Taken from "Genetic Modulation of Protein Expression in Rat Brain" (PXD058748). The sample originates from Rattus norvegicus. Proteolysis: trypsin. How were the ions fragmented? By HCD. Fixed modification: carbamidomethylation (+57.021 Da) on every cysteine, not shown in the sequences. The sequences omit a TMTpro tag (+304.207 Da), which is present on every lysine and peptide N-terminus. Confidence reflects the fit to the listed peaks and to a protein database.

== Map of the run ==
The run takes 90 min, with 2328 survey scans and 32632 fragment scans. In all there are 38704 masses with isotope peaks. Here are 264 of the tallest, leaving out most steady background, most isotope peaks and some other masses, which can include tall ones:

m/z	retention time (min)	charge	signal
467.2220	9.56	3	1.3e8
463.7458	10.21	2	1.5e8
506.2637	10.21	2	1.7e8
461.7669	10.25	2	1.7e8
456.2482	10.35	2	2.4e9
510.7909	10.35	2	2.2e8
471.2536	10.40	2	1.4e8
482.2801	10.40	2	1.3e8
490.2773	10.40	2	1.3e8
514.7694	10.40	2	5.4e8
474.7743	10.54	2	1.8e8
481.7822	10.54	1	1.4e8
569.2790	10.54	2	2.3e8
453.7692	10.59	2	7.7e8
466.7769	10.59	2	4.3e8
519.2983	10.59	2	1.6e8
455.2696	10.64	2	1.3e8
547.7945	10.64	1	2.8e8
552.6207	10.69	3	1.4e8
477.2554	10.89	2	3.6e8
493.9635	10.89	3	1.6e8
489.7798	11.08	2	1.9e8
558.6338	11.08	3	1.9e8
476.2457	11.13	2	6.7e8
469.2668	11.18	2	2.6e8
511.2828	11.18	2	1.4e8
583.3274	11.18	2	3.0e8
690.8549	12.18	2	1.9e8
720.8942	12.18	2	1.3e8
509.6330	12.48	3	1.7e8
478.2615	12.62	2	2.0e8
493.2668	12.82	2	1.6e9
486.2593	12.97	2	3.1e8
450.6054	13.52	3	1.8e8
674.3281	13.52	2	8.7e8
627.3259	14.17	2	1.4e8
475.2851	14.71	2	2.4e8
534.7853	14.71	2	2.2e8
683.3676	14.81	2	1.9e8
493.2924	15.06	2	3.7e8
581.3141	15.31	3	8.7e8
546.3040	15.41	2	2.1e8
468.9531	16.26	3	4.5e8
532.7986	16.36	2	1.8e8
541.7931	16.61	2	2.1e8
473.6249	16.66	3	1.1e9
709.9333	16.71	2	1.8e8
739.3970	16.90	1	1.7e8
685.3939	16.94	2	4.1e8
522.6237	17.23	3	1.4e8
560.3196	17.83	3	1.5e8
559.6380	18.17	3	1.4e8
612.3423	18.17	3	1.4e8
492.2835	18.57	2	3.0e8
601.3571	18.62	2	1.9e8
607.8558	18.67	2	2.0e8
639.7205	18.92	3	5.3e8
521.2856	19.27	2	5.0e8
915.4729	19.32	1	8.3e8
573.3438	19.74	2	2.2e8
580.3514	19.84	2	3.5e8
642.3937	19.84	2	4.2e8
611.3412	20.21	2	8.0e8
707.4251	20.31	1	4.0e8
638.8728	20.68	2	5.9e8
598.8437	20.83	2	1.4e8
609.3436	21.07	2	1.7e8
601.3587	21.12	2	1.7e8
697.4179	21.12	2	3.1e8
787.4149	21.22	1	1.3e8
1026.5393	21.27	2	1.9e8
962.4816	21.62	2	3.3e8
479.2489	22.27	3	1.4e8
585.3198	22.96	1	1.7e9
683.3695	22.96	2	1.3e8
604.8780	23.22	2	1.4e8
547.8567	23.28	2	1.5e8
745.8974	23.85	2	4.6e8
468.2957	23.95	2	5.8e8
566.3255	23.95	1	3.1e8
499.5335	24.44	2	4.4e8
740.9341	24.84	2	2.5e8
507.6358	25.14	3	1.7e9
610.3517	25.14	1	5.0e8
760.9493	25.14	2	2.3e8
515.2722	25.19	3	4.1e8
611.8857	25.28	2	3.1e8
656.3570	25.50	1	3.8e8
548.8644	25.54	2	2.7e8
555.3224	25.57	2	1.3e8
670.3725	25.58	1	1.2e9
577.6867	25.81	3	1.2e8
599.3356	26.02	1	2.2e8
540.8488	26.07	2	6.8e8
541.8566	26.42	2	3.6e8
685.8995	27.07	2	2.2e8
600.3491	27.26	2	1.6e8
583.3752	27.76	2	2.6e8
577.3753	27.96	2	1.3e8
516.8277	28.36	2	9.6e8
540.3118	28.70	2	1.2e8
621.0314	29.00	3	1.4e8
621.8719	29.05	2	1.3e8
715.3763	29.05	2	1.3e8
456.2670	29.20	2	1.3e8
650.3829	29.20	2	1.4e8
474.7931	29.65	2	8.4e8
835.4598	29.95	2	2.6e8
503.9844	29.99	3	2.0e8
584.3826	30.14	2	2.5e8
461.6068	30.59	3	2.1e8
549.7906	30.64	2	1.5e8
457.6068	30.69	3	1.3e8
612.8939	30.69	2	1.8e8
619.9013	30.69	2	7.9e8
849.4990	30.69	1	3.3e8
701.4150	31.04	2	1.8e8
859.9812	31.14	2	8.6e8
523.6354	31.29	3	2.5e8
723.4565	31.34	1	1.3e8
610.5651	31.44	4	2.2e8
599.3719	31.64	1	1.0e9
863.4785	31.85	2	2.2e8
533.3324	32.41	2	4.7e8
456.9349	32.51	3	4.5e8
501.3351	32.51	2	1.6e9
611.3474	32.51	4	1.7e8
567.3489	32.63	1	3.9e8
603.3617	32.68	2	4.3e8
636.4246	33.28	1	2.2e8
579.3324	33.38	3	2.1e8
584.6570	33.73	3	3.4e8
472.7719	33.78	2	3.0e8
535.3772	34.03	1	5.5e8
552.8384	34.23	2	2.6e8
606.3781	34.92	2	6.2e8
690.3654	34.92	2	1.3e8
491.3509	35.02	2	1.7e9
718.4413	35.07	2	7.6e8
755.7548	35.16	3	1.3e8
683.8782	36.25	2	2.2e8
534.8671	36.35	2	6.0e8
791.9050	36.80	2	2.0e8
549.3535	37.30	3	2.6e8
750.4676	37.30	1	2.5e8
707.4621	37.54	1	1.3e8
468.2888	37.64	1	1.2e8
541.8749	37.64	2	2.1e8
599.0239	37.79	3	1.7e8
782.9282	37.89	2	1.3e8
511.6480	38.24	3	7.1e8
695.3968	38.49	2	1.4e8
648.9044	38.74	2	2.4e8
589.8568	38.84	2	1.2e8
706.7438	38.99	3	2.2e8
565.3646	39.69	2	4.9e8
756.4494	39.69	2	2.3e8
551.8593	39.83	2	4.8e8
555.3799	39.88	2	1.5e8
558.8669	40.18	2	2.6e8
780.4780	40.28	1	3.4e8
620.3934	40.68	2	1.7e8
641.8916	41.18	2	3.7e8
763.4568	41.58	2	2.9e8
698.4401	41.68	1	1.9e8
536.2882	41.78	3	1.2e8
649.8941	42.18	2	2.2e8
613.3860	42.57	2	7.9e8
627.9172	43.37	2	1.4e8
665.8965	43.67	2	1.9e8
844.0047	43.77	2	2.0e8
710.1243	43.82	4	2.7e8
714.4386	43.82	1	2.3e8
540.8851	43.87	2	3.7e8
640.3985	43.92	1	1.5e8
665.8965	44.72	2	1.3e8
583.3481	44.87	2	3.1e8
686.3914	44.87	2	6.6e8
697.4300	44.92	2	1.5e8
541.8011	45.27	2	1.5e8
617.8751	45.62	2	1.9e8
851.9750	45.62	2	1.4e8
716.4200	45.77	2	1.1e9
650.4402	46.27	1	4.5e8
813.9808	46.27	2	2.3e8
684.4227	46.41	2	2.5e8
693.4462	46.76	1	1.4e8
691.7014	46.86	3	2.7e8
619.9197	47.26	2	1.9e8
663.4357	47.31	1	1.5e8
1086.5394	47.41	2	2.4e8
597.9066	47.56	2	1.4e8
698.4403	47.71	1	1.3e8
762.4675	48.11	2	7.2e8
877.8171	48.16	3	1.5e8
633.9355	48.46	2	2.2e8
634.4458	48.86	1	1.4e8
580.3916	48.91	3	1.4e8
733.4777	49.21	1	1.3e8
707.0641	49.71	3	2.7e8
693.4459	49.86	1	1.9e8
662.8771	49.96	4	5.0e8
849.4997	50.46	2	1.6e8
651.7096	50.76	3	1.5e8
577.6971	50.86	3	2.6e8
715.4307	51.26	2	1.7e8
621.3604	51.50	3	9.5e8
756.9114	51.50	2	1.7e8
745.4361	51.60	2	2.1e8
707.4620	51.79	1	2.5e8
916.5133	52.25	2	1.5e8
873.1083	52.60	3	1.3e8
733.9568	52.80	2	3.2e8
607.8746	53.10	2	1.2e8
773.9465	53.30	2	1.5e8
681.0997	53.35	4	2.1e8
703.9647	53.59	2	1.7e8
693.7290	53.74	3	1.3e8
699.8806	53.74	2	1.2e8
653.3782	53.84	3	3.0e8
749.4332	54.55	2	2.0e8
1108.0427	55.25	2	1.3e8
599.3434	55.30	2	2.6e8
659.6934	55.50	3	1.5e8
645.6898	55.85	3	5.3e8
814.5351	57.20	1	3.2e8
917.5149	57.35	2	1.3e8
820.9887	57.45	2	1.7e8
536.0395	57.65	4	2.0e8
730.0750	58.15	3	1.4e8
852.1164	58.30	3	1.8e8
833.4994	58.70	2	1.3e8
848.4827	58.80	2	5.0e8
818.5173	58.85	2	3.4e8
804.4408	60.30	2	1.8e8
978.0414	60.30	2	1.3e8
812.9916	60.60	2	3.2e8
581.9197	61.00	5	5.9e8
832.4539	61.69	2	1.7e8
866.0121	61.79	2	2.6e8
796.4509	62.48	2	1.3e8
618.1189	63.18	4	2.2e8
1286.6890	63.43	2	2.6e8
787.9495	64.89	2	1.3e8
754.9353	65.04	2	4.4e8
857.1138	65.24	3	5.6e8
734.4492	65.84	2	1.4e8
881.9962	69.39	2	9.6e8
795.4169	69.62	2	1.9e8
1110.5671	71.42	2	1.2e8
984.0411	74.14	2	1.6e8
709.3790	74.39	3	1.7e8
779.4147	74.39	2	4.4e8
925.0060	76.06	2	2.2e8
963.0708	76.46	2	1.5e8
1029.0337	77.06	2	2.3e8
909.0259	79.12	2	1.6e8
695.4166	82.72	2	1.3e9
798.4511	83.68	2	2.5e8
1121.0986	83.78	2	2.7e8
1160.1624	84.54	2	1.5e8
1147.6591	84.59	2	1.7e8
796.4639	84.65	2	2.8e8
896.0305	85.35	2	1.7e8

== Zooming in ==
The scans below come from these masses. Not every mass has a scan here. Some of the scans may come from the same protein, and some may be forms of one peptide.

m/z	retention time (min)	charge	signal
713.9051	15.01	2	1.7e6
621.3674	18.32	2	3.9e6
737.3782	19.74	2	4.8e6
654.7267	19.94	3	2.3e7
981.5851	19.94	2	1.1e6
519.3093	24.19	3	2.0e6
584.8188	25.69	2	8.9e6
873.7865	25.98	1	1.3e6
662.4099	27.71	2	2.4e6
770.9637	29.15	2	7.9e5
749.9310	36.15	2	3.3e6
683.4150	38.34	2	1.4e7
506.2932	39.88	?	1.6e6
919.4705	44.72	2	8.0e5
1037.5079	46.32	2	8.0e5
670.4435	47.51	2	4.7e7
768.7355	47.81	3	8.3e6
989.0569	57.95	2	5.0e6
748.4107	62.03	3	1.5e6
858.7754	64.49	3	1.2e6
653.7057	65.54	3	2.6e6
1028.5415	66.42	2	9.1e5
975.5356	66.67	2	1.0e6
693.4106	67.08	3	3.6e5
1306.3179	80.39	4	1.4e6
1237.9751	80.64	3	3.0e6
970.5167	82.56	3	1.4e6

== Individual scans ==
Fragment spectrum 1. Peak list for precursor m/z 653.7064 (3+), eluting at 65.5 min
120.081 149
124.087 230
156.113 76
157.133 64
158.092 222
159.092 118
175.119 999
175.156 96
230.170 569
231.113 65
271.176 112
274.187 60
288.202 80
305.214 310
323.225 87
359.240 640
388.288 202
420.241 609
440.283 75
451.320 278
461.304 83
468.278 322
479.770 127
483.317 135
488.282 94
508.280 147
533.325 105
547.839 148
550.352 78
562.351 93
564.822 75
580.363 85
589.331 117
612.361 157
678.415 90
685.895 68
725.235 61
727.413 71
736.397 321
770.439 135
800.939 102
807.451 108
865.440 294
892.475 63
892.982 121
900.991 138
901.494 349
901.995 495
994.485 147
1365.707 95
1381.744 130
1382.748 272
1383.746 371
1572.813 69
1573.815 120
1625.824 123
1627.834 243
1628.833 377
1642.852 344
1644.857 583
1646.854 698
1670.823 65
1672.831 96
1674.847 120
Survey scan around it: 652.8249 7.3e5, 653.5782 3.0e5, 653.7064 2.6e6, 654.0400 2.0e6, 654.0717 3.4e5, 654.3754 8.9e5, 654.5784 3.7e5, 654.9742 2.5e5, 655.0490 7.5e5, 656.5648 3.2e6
Labelled peaks:
175.12,y1
288.20,y2
359.24,y3
488.28,y4
589.33,y5
736.40,y6
865.44,y7
994.49,y8
770.44,y10²⁺
420.24,b1
533.33,b2
483.32,b3²⁺
547.84,b4²⁺
612.36,b5²⁺
685.90,b6²⁺
800.94,b8²⁺
158.09,y1-NH3
271.18,y2-NH3
727.41,b7-H2O²⁺
120.08,imm(F)
305.21,tag ion
Candidate: DLKEEFTEALR, 0.99

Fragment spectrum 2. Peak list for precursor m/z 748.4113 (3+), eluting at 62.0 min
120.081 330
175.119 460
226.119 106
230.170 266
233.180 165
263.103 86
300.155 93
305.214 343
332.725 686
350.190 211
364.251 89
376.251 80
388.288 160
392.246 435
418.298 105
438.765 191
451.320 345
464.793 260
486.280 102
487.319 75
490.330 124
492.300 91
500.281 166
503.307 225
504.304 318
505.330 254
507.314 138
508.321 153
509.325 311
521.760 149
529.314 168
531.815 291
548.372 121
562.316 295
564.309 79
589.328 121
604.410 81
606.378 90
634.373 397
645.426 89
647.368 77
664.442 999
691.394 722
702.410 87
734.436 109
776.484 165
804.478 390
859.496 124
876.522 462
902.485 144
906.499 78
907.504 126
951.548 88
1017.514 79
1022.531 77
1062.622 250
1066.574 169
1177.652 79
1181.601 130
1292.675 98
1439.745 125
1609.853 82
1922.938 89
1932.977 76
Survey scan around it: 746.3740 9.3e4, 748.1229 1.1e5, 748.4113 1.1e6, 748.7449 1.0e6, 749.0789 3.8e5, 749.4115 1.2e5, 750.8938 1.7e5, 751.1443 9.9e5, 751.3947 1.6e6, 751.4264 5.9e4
Labelled peaks:
175.12,y1
664.44,y3
332.73,y3²⁺
876.52,y5
438.77,y5²⁺
1062.62,y7
531.82,y7²⁺
1177.65,y8
589.33,y8²⁺
1292.68,y9
1439.75,y10
1609.85,y12
392.25,b1
505.33,b2
634.37,b3
691.39,b4
804.48,b5
951.55,b6
1066.57,b7
1181.60,b8
859.50,y5-NH3
487.32,b2-H2O
364.25,a1
606.38,a3
776.48,a5
263.10,int(FD)
300.16,int(LEG)
490.33,int(GK)
702.41,int(PDGK)
120.08,imm(F)
305.21,tag ion
Candidate: SLEGIFDDSVPDGKR, 0.99

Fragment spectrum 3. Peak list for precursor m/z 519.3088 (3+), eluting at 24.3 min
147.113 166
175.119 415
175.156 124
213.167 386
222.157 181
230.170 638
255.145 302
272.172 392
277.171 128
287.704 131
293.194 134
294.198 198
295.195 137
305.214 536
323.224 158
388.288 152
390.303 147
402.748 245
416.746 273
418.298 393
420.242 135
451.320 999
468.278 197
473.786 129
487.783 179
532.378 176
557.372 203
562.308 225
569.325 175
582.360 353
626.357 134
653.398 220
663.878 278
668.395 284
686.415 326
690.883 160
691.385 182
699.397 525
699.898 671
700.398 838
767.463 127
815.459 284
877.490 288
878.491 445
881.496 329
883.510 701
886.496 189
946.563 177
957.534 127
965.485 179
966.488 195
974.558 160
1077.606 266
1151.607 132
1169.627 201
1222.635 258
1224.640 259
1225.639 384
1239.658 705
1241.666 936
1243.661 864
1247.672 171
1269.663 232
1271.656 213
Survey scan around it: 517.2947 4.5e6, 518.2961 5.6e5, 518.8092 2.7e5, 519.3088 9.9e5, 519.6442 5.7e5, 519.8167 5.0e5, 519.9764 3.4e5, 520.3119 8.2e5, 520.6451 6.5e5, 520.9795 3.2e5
Labelled peaks:
451.32,y1
582.36,y2
653.40,y3
418.30,b1
287.70,b2²⁺
416.75,b4²⁺
974.56,b6
487.78,b6²⁺
965.49,y6-NH3
557.37,b2-NH3
686.42,b3-NH3
815.46,b4-NH3
886.50,b5-NH3
957.53,b6-NH3
390.30,a1
946.56,a6
305.21,tag ion
966.49,y6-NH3 iso1
Candidate: LREEAAMK, 0.99

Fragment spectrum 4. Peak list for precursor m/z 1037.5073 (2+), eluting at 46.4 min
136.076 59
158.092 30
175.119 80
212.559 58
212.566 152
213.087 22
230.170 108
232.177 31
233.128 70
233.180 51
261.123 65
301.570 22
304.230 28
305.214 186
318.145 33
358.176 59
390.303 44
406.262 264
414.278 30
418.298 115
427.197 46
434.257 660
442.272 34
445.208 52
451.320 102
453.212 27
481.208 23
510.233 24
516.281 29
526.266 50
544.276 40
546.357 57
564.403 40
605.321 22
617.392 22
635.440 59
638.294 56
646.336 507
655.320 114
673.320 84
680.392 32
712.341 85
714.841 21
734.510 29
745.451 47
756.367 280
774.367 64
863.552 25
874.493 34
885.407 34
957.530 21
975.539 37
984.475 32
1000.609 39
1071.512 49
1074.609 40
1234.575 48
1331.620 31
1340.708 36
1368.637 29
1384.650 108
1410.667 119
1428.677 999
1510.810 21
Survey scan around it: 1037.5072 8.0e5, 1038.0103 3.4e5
Labelled peaks:
175.12,y1
655.32,y5
756.37,y6
885.41,y7
984.48,y8
1071.51,y9
1234.58,y10
1331.62,y11
1428.68,y12
714.84,y12²⁺
434.26,b1
646.34,b3
158.09,y1-NH3
638.29,y5-NH3
1410.67,y12-H2O
406.26,a1
213.09,int(PD)
233.13,int(PY-CO)
261.12,int(PY)
318.15,int(PYG)
358.18,int(PPY)
445.21,int(PPYS)
481.21,int(PYGY)
544.28,int(PPYSV)
673.32,int(PPYSVE)
136.08,imm(Y)
305.21,tag ion
Candidate: EPDPPYSVETPYGYR, 0.99

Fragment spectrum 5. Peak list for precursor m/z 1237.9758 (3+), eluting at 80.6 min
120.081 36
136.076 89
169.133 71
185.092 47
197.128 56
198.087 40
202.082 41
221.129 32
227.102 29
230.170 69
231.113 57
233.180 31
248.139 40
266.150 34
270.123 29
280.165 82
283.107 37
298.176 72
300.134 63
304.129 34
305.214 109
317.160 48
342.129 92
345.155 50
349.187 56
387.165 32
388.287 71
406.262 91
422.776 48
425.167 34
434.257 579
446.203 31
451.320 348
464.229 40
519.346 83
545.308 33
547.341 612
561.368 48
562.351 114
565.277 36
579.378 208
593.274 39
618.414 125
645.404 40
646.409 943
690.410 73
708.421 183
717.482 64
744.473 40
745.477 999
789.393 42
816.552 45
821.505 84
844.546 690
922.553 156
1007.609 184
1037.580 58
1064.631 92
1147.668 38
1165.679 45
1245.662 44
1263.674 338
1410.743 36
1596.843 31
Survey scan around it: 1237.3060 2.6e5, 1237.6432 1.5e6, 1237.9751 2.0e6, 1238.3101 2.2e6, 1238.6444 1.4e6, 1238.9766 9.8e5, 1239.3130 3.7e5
Labelled peaks:
451.32,y1
579.38,y2
708.42,y3
821.51,y4
922.55,y5
1037.58,y6
1263.67,y8
1410.74,y9
434.26,b1
547.34,b2
646.41,b3
745.48,b4
844.55,b5
1007.61,b6
1064.63,b7
1165.68,b8
1596.84,b12
561.37,y2-H2O
562.35,y2-NH3
690.41,y3-H2O
1245.66,y8-H2O
1147.67,b8-H2O
406.26,a1
519.35,a2
618.41,a3
717.48,a4
816.55,a5
169.13,int(PV-CO)
185.09,int(SP)
197.13,int(PV)
202.08,int(NS)
227.10,int(PE)
280.17,int(PVT-H2O)
298.18,int(PVT)
342.13,int(PED)
120.08,imm(F)
136.08,imm(Y)
305.21,tag ion
Candidate: ELVVVYGTTENSPVTFM[+15.9949]NFPEDTLEQK, 0.99

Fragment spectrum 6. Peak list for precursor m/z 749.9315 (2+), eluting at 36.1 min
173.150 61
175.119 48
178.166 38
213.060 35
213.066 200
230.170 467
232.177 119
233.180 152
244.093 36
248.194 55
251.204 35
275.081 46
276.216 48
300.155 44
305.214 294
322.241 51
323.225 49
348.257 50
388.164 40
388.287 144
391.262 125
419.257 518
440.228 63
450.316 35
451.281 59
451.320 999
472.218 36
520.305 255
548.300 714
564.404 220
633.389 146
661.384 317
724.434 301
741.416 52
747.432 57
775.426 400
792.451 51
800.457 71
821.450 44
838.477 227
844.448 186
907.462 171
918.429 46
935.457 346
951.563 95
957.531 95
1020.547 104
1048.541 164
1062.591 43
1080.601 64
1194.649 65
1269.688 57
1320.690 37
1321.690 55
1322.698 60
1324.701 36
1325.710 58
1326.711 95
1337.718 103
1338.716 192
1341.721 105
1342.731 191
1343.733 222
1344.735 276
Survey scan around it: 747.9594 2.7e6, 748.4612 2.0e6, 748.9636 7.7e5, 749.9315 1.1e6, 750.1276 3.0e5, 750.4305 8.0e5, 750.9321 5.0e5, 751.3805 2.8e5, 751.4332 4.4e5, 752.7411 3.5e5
Labelled peaks:
451.32,y1
564.40,y2
724.43,y3
838.48,y4
951.56,y5
1080.60,y6
419.26,b1
548.30,b2
661.38,b3
775.43,b4
935.46,b5
1048.54,b6
821.45,y4-NH3
1062.59,y6-H2O
918.43,b5-NH3
391.26,a1
520.31,a2
633.39,a3
747.43,a4
907.46,a5
1020.55,a6
741.42,precursor-NH3²⁺
275.08,int(NC)
388.16,int(LNC)
305.21,tag ion
Candidate: NELNCIK, 0.99

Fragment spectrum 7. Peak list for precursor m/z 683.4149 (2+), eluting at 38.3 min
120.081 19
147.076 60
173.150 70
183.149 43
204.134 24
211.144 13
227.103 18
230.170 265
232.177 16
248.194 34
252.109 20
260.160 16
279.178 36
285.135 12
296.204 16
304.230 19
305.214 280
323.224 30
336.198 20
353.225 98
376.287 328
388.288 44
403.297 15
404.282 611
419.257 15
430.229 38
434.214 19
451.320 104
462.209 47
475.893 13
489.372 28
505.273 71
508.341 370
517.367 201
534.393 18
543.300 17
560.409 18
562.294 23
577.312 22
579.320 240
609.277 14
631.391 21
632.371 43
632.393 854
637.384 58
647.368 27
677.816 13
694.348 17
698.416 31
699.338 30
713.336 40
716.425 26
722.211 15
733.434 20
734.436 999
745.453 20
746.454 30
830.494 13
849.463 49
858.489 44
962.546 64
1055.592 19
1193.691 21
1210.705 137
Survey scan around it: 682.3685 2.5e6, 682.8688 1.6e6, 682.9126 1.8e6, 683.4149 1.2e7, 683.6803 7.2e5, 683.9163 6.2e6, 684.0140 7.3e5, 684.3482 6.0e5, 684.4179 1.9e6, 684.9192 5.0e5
Labelled peaks:
451.32,y1
508.34,y2
637.38,y3
734.44,y4
849.46,y5
962.55,y6
404.28,b1
517.37,b2
632.39,b3
858.49,b5
716.43,y4-H2O
376.29,a1
489.37,a2
830.49,a5
227.10,int(PE)
305.21,tag ion
Candidate: VLDPEGK, 0.99

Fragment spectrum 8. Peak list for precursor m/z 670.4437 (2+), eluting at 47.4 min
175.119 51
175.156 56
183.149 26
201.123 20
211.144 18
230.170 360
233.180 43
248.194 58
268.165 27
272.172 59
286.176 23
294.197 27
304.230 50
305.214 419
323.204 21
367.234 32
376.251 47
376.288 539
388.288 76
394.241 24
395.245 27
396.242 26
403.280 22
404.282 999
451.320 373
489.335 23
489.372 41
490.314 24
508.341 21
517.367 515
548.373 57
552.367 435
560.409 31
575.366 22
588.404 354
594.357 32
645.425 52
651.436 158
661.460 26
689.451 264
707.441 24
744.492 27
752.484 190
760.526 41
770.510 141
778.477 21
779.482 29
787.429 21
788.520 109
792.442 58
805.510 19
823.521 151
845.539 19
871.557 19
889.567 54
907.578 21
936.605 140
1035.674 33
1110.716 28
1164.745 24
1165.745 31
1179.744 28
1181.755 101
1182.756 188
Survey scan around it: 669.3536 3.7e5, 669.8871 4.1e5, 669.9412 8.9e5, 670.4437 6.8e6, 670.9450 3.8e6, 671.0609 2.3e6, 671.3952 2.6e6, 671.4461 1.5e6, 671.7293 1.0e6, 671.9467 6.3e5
Labelled peaks:
451.32,y1
552.37,y2
651.44,y3
752.48,y4
823.52,y5
936.61,y6
404.28,b1
517.37,b2
588.40,b3
689.45,b4
788.52,b5
889.57,b6
805.51,y5-H2O
770.51,b5-H2O
871.56,b6-H2O
376.29,a1
489.37,a2
560.41,a3
661.46,a4
760.53,a5
201.12,int(TV)
268.17,int(LAT-H2O)
286.18,int(LAT)
305.21,tag ion
Candidate: VLATVTK, 0.98

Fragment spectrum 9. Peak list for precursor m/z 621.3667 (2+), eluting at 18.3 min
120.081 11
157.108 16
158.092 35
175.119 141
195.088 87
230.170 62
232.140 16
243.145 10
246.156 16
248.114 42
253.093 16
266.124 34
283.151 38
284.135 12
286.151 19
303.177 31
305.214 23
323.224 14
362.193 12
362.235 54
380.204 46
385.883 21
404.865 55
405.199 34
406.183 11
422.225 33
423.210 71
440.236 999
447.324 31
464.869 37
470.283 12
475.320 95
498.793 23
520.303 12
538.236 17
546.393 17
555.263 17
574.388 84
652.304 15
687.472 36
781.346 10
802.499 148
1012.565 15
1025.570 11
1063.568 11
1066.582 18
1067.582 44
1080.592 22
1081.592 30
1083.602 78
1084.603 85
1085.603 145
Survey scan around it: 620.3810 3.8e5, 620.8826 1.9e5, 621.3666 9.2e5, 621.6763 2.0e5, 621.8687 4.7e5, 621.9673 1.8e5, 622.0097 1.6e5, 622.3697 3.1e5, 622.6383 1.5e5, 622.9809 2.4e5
Labelled peaks:
175.12,y1
246.16,y2
303.18,y3
440.24,y4
555.26,y5
362.24,b1
475.32,b2
574.39,b3
687.47,b4
802.50,b5
470.28,b6²⁺
498.79,b7²⁺
157.11,y1-H2O
158.09,y1-NH3
286.15,y3-NH3
422.23,y4-H2O
423.21,y4-NH3
538.24,y5-NH3
447.32,a2
546.39,a3
195.09,int(HG)
253.09,int(DH)
266.12,int(HGA)
305.21,tag ion
Candidate: GLVLDHGAR, 0.99

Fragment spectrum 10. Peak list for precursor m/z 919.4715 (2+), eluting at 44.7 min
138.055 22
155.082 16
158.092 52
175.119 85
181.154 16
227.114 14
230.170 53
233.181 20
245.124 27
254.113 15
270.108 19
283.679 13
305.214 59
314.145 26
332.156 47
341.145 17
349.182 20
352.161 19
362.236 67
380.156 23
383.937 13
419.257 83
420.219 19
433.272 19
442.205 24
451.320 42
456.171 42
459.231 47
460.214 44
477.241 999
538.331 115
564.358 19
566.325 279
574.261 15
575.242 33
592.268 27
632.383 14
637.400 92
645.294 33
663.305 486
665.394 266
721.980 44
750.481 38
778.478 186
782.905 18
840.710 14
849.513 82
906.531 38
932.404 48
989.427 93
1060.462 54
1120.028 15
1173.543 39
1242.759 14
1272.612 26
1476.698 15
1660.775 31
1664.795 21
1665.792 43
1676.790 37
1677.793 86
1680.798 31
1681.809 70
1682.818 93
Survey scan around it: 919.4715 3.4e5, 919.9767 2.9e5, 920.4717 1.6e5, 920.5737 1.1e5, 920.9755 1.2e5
Labelled peaks:
175.12,y1
349.18,y3
420.22,y4
477.24,y5
592.27,y6
663.31,y7
932.40,y10
989.43,y11
1060.46,y12
1173.54,y13
1272.61,y14
1476.70,y16
362.24,b1
419.26,b2
566.33,b3
665.39,b4
778.48,b5
849.51,b6
906.53,b7
158.09,y1-NH3
245.12,y2-NH3
332.16,y3-NH3
459.23,y5-H2O
460.21,y5-NH3
574.26,y6-H2O
575.24,y6-NH3
645.29,y7-H2O
538.33,a3
637.40,a4
750.48,a5
155.08,int(GP)
270.11,int(PGD)
341.15,int(PGDA)
456.17,int(PGDAD)
305.21,tag ion
Candidate: GGFVLAGPGDADGASSR, 0.99

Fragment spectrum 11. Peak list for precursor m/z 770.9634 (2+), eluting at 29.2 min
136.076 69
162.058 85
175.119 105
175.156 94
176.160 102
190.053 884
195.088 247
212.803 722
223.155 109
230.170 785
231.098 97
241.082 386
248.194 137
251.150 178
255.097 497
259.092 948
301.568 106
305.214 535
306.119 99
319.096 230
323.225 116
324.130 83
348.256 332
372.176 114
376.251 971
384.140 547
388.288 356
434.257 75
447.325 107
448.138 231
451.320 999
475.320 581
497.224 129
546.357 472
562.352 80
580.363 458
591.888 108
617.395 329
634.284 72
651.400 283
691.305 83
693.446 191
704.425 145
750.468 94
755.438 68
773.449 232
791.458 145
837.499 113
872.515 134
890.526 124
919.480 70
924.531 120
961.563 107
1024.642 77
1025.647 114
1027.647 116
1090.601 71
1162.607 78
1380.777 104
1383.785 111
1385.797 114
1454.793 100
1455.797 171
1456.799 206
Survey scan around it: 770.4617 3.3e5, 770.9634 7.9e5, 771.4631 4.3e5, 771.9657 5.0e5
Labelled peaks:
451.32,y1
580.36,y2
651.40,y3
750.47,y4
837.50,y5
924.53,y6
376.25,b1
475.32,b2
546.36,b3
617.40,b4
704.43,b5
791.46,b6
890.53,b7
961.56,b8
1090.60,b9
562.35,y2-H2O
773.45,b6-H2O
872.52,b7-H2O
348.26,a1
447.33,a2
305.21,tag ion
Candidate: AVAASSVAEK, 0.99

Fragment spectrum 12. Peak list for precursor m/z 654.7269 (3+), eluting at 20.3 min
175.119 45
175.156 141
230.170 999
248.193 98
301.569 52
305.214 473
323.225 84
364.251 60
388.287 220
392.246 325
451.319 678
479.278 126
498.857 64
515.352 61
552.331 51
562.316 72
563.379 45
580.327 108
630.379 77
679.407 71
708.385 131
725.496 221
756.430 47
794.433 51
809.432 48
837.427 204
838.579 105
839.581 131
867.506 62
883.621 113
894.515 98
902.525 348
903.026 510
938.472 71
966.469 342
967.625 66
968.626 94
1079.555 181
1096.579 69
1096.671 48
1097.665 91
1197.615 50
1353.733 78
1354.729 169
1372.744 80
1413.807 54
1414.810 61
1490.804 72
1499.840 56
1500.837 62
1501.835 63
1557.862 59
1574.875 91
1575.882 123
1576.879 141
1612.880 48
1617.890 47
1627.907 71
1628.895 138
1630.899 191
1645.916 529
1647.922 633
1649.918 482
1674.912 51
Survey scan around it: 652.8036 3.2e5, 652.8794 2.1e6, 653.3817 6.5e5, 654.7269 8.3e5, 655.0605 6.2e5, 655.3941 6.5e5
Labelled peaks:
451.32,y1
883.62,y2
498.86,y3²⁺
563.38,y4²⁺
392.25,b1
479.28,b2
580.33,b3
708.39,b4
837.43,b5
966.47,b6
1079.56,b7
756.43,b8²⁺
562.32,b3-H2O
364.25,a1
552.33,a3
809.43,a5
938.47,a6
305.21,tag ion
Candidate: SSTQEEIKK, 0.99

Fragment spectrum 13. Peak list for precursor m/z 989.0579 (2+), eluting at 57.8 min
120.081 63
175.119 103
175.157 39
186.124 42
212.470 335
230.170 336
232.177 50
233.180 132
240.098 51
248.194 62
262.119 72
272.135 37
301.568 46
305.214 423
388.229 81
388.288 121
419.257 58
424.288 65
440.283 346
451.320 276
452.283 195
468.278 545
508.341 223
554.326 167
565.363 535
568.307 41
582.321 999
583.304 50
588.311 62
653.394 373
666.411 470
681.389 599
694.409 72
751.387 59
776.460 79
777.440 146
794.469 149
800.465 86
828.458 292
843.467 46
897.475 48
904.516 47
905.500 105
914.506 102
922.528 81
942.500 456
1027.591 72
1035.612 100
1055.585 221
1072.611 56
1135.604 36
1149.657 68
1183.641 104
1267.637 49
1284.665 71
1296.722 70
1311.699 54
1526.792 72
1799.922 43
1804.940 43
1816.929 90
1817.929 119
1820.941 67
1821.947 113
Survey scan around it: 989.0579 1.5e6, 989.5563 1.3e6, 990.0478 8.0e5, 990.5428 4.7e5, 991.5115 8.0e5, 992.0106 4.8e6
Labelled peaks:
451.32,y1
508.34,y2
565.36,y3
666.41,y4
794.47,y5
922.53,y6
1035.61,y7
1149.66,y8
1296.72,y9
468.28,b1
582.32,b2
681.39,b3
828.46,b4
942.50,b5
1055.59,b6
1183.64,b7
1311.70,b8
1526.79,b11
776.46,y5-H2O
777.44,y5-NH3
904.52,y6-H2O
905.50,y6-NH3
440.28,a1
554.33,a2
653.39,a3
800.47,a4
914.51,a5
1027.59,a6
262.12,int(FN)
120.08,imm(F)
305.21,tag ion
Candidate: YNVFNLQQTGGK, 0.99

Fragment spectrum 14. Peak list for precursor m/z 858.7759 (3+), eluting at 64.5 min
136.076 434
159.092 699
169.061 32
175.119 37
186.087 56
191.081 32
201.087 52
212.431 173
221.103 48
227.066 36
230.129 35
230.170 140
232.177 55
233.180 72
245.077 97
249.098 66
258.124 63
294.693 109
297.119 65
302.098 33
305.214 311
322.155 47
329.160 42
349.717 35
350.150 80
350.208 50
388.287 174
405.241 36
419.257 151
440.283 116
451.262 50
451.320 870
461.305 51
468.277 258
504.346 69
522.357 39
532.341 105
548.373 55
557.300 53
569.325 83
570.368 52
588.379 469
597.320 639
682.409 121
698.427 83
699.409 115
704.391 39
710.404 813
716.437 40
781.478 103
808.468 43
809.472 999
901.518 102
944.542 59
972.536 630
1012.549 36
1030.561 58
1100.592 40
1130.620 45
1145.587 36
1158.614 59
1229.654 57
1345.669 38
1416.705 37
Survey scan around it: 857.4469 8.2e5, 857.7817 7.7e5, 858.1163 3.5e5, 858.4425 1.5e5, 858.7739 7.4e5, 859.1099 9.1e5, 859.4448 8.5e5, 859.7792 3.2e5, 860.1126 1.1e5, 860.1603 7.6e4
Labelled peaks:
451.32,y1
588.38,y2
294.69,y2²⁺
716.44,y3
901.52,y5
451.26,y5²⁺
1030.56,y6
1145.59,y7
1345.67,y9
1416.71,y10
468.28,b1
597.32,b2
710.40,b3
809.47,b4
972.54,b5
1158.61,b6
1229.65,b7
570.37,y2-H2O
698.43,y3-H2O
699.41,y3-NH3
350.21,y3-NH3²⁺
1012.55,y6-H2O
440.28,a1
569.33,a2
682.41,a3
781.48,a4
944.54,a5
1130.62,a6
186.09,int(GQ)
201.09,int(AE)
227.07,int(ED-H2O)
230.13,int(WA-CO)
245.08,int(ED)
258.12,int(WA)
302.10,int(DEG)
322.16,int(YW-CO)
329.16,int(WAA)
350.15,int(YW)
136.08,imm(Y)
159.09,imm(W)
305.21,tag ion
Candidate: YELVYWAAEDEGQQHK, 0.99

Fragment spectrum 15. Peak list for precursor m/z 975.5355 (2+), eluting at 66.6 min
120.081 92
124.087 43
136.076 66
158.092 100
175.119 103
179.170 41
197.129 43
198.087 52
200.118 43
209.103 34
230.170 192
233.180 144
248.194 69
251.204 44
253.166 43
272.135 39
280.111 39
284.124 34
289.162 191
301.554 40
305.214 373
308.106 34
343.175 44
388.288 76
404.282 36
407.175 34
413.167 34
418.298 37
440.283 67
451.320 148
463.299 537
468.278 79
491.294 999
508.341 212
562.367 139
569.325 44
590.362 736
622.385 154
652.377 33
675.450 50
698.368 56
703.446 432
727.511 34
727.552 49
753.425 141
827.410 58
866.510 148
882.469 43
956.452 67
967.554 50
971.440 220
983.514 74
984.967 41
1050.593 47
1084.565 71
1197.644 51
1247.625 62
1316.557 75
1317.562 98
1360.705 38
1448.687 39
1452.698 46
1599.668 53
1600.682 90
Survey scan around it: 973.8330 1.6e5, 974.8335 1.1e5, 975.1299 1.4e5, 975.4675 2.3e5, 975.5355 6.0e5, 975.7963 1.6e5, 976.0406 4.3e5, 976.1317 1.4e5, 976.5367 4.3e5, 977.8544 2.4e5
Labelled peaks:
451.32,y1
508.34,y2
622.39,y3
753.43,y4
882.47,y5
983.51,y6
1084.57,y7
1247.63,y8
1360.71,y9
491.29,b1
590.36,b2
703.45,b3
866.51,b4
967.55,b5
1197.64,b7
1050.59,b6-H2O
463.30,a1
562.37,a2
675.45,a3
136.08,imm(Y)
305.21,tag ion
Candidate: WVIYTTEMNGK, 0.99

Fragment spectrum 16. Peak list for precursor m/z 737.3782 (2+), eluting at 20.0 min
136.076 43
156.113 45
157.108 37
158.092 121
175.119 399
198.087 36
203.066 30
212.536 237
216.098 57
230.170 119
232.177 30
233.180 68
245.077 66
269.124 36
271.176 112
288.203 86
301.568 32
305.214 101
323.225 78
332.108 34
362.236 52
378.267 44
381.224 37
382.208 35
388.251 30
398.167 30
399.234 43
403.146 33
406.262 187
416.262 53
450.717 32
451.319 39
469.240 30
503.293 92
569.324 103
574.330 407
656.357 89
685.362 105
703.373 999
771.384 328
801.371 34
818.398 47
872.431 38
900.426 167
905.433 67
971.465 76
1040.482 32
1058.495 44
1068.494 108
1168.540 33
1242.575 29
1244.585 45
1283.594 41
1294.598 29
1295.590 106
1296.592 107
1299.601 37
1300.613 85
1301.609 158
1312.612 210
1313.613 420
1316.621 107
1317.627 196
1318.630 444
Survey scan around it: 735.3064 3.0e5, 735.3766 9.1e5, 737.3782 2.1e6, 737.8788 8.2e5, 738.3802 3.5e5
Labelled peaks:
175.12,y1
288.20,y2
416.26,y3
503.29,y4
574.33,y5
703.37,y6
818.40,y7
905.43,y8
1068.49,y9
406.26,b1
569.32,b2
656.36,b3
771.38,b4
900.43,b5
971.47,b6
1058.50,b7
157.11,y1-H2O
158.09,y1-NH3
271.18,y2-NH3
399.23,y3-NH3
685.36,y6-H2O
801.37,y7-NH3
1040.48,b7-H2O
1168.54,b8-H2O
378.27,a1
872.43,a5
198.09,int(SQ-H2O)
203.07,int(SD)
216.10,int(SQ)
245.08,int(DE)
332.11,int(SDE)
403.15,int(SDEA)
136.08,imm(Y)
305.21,tag ion
Candidate: TYSDEASQLR, 0.99

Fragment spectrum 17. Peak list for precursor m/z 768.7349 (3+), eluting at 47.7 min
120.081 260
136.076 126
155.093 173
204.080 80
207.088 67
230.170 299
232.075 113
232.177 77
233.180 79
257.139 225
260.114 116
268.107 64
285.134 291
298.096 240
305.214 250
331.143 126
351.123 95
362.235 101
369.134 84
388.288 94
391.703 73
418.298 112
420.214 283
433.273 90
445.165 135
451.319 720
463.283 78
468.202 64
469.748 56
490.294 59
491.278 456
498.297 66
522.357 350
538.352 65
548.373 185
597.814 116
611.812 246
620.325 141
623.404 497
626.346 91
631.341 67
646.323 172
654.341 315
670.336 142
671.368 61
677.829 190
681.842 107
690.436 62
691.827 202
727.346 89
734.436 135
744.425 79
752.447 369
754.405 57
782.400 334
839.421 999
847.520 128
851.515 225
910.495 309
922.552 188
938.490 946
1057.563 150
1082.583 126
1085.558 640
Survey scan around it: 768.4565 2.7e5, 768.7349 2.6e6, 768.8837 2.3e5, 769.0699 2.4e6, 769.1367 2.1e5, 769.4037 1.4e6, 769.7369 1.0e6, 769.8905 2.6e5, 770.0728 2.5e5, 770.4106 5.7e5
Labelled peaks:
451.32,y1
522.36,y2
623.40,y3
752.45,y4
851.52,y5
922.55,y6
1082.58,y7
362.24,b1
491.28,b2
654.34,b3
782.40,b4
839.42,b5
938.49,b6
1085.56,b7
611.81,b8²⁺
691.83,b9²⁺
727.35,b10²⁺
734.44,y4-H2O
463.28,a2
626.35,a3
754.41,a4
910.50,a6
1057.56,a7
204.08,int(CA-CO)
232.08,int(CA)
257.14,int(FH-CO)
285.13,int(FH)
298.10,int(HC)
331.14,int(CAV)
369.13,int(HCA)
445.17,int(FHC)
468.20,int(HCAV)
120.08,imm(F)
136.08,imm(Y)
305.21,tag ion
Candidate: GEYQGVFHCAVETAK, 0.99

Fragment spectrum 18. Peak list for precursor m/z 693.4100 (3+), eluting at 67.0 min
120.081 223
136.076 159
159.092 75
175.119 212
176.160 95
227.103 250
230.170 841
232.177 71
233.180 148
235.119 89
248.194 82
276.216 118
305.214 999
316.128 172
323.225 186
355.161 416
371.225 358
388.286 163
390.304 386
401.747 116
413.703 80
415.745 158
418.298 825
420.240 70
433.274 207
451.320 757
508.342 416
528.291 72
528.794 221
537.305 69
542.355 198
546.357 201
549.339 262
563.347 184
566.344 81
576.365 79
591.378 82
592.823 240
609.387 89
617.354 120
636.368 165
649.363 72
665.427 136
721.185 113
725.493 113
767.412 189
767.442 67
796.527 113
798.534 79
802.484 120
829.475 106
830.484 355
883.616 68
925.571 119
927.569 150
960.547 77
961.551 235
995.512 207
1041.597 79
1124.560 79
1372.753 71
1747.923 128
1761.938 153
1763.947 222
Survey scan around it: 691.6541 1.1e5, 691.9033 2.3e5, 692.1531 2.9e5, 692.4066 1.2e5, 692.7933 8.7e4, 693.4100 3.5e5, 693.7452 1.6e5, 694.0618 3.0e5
Labelled peaks:
451.32,y1
883.62,y2
542.36,y4²⁺
418.30,b1
549.34,b2
636.37,b3
767.41,b4
1124.56,b7
390.30,a1
305.21,tag ion
Candidate: IMSMIDEAKK, 0.99

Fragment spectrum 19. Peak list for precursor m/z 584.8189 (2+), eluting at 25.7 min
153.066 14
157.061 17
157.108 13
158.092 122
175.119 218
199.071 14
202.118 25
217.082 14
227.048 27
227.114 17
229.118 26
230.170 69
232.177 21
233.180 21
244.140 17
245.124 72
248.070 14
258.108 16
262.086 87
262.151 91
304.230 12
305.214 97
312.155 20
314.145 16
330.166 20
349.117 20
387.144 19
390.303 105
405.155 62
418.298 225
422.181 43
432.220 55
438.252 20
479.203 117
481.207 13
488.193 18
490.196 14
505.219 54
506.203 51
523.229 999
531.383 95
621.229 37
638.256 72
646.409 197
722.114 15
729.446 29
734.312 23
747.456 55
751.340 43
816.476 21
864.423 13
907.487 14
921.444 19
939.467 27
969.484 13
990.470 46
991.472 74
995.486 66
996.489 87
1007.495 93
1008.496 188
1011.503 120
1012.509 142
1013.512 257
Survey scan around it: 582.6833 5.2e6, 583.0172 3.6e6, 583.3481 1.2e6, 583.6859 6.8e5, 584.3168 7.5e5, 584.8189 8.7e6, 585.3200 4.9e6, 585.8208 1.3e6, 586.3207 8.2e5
Labelled peaks:
175.12,y1
262.15,y2
422.18,y3
523.23,y4
638.26,y5
751.34,y6
418.30,b1
531.38,b2
646.41,b3
747.46,b4
907.49,b5
157.11,y1-H2O
158.09,y1-NH3
244.14,y2-H2O
245.12,y2-NH3
405.16,y3-NH3
505.22,y4-H2O
506.20,y4-NH3
621.23,y5-NH3
734.31,y6-NH3
729.45,b4-H2O
390.30,a1
199.07,int(DT-H2O)
217.08,int(DT)
229.12,int(LD)
248.07,int(CS)
262.09,int(TC)
312.16,int(LDT-H2O)
330.17,int(LDT)
349.12,int(TCS)
490.20,int(LDTC)
305.21,tag ion
Candidate: ILDTCSR, 0.85 or LLDTCSR, 0.10
The I/L forms fit the peaks equally well.

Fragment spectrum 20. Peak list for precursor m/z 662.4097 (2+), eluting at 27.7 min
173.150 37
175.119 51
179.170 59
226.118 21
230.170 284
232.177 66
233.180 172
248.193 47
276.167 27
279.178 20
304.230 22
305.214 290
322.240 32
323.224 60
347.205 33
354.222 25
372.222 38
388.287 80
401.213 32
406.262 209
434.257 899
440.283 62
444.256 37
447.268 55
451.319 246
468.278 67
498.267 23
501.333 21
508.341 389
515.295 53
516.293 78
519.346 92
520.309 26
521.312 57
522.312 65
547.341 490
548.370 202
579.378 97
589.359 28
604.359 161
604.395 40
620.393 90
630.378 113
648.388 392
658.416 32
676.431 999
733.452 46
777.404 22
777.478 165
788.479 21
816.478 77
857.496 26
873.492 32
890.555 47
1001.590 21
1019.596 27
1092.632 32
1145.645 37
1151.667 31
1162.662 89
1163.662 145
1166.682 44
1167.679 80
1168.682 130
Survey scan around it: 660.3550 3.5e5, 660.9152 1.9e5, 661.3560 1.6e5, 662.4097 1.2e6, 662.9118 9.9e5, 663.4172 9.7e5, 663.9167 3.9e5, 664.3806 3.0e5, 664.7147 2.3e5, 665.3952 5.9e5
Labelled peaks:
451.32,y1
508.34,y2
579.38,y3
676.43,y4
777.48,y5
890.56,y6
434.26,b1
547.34,b2
648.39,b3
816.48,b5
873.49,b6
658.42,y4-H2O
630.38,b3-H2O
406.26,a1
519.35,a2
620.39,a3
788.48,a5
226.12,int(PAG)
305.21,tag ion
Candidate: ELTPAGK, 0.99

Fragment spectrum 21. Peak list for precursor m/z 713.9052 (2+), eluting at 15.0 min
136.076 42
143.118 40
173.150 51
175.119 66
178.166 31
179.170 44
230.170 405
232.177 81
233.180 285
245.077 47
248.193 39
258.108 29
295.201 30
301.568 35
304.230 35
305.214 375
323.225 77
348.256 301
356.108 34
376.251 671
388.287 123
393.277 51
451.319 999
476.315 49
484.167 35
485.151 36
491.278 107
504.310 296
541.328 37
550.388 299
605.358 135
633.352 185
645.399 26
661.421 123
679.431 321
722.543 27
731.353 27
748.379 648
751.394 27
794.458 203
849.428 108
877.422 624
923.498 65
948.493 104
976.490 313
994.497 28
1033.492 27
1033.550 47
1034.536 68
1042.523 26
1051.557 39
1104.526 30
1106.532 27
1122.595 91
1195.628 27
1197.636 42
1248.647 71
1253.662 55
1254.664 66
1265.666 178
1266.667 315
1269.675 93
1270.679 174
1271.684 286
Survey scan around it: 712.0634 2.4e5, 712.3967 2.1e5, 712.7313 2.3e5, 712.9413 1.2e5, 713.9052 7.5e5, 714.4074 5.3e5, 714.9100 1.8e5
Labelled peaks:
451.32,y1
550.39,y2
679.43,y3
794.46,y4
923.50,y5
1051.56,y6
376.25,b1
504.31,b2
633.35,b3
748.38,b4
877.42,b5
976.49,b6
661.42,y3-H2O
1033.55,y6-H2O
1034.54,y6-NH3
731.35,b4-NH3
348.26,a1
476.32,a2
605.36,a3
849.43,a5
948.49,a6
245.08,int(ED)
258.11,int(QE)
305.21,tag ion
Candidate: AQEDEVK, 0.99

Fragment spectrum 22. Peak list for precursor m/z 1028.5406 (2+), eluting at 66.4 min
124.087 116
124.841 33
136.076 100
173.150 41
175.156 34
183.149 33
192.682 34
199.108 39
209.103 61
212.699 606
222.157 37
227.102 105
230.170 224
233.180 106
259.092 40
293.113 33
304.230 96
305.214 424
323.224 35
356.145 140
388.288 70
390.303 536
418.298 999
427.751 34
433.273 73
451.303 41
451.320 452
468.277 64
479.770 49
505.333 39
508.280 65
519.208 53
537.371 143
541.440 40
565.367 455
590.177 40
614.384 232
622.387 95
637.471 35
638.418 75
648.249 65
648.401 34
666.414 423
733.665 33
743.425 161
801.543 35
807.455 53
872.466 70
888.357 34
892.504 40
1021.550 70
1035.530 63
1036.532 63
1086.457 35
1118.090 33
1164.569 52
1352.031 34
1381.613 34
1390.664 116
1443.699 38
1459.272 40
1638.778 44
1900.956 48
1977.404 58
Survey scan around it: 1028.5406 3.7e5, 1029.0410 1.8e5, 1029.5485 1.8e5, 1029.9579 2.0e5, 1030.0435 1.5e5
Labelled peaks:
451.32,y1
614.38,y2
743.43,y3
872.47,y4
1035.53,y5
1164.57,y6
1390.66,y8
1638.78,y10
418.30,b1
565.37,b2
666.41,b3
892.50,b5
1021.55,b6
648.40,b3-H2O
390.30,a1
537.37,a2
638.42,a3
199.11,int(TP)
227.10,int(PE)
259.09,int(EE)
293.11,int(EY)
356.15,int(PEE)
519.21,int(PEEY)
648.25,int(PEEYE)
136.08,imm(Y)
305.21,tag ion
1036.53,y5 iso1
Candidate: LFTPEEYEEYK, 0.99

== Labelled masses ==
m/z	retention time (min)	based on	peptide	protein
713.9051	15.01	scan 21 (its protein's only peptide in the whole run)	AQEDEVK	Scfd1 (rests on one peptide)
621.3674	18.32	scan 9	GLVLDHGAR	Cct6a
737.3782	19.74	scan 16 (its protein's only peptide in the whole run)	TYSDEASQLR	Rab11fip5 (rests on one peptide)
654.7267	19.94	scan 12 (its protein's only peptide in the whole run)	SSTQEEIKK	Cfl2 (rests on one peptide)
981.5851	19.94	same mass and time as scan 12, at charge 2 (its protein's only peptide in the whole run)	SSTQEEIKK	Cfl2 (rests on one peptide)
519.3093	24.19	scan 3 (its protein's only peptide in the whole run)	LREEAAMK	Fam162a (rests on one peptide)
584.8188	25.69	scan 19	ILDTCSR	Grm3 (or a close relative)
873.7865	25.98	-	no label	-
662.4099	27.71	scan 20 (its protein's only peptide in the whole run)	ELTPAGK	Afg1l (rests on one peptide)
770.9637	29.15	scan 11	AVAASSVAEK	Jph4
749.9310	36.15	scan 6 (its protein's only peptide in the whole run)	NELNCIK	Crppa (rests on one peptide)
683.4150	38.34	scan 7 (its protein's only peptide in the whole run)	VLDPEGK	Myl11 (rests on one peptide)
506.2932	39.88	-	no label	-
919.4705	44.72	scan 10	GGFVLAGPGDADGASSR	Jph4
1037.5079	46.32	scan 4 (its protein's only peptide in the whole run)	EPDPPYSVETPYGYR	Kank2 (rests on one peptide)
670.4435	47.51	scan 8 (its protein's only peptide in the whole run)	VLATVTK	Rpl6 (rests on one peptide)
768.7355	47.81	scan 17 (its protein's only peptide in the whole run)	GEYQGVFHCAVETAK	Slc25a10 (rests on one peptide)
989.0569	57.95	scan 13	YNVFNLQQTGGK	Grm3
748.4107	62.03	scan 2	SLEGIFDDSVPDGKR	Tiam1
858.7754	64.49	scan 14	YELVYWAAEDEGQQHK	Ptprf
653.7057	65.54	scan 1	DLKEEFTEALR	Tpp2
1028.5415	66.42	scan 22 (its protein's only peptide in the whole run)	LFTPEEYEEYK	Fam221a (rests on one peptide)
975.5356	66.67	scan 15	WVIYTTEMNGK	Ndufa12
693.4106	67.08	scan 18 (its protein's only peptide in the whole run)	IMSMIDEAKK	Apoa1 (rests on one peptide)
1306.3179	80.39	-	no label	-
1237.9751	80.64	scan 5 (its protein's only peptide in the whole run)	ELVVVYGTTENSPVTFM[+15.9949]NFPEDTLEQK	Acsf2 (rests on one peptide)
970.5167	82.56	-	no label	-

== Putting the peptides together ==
- Scans 10 and 11: 2 peptides of Junctophilin-4 (Jph4, Q69FB3). These scans cover residues 195-211 and 394-403 of its 630 residues.
- Scans 13 and 19: 2 peptides of Metabotropic glutamate receptor 3 (Grm3, P31422). These scans cover residues 95-101 and 466-477 of its 879 residues. 1 of the peptides could also come from a close relative.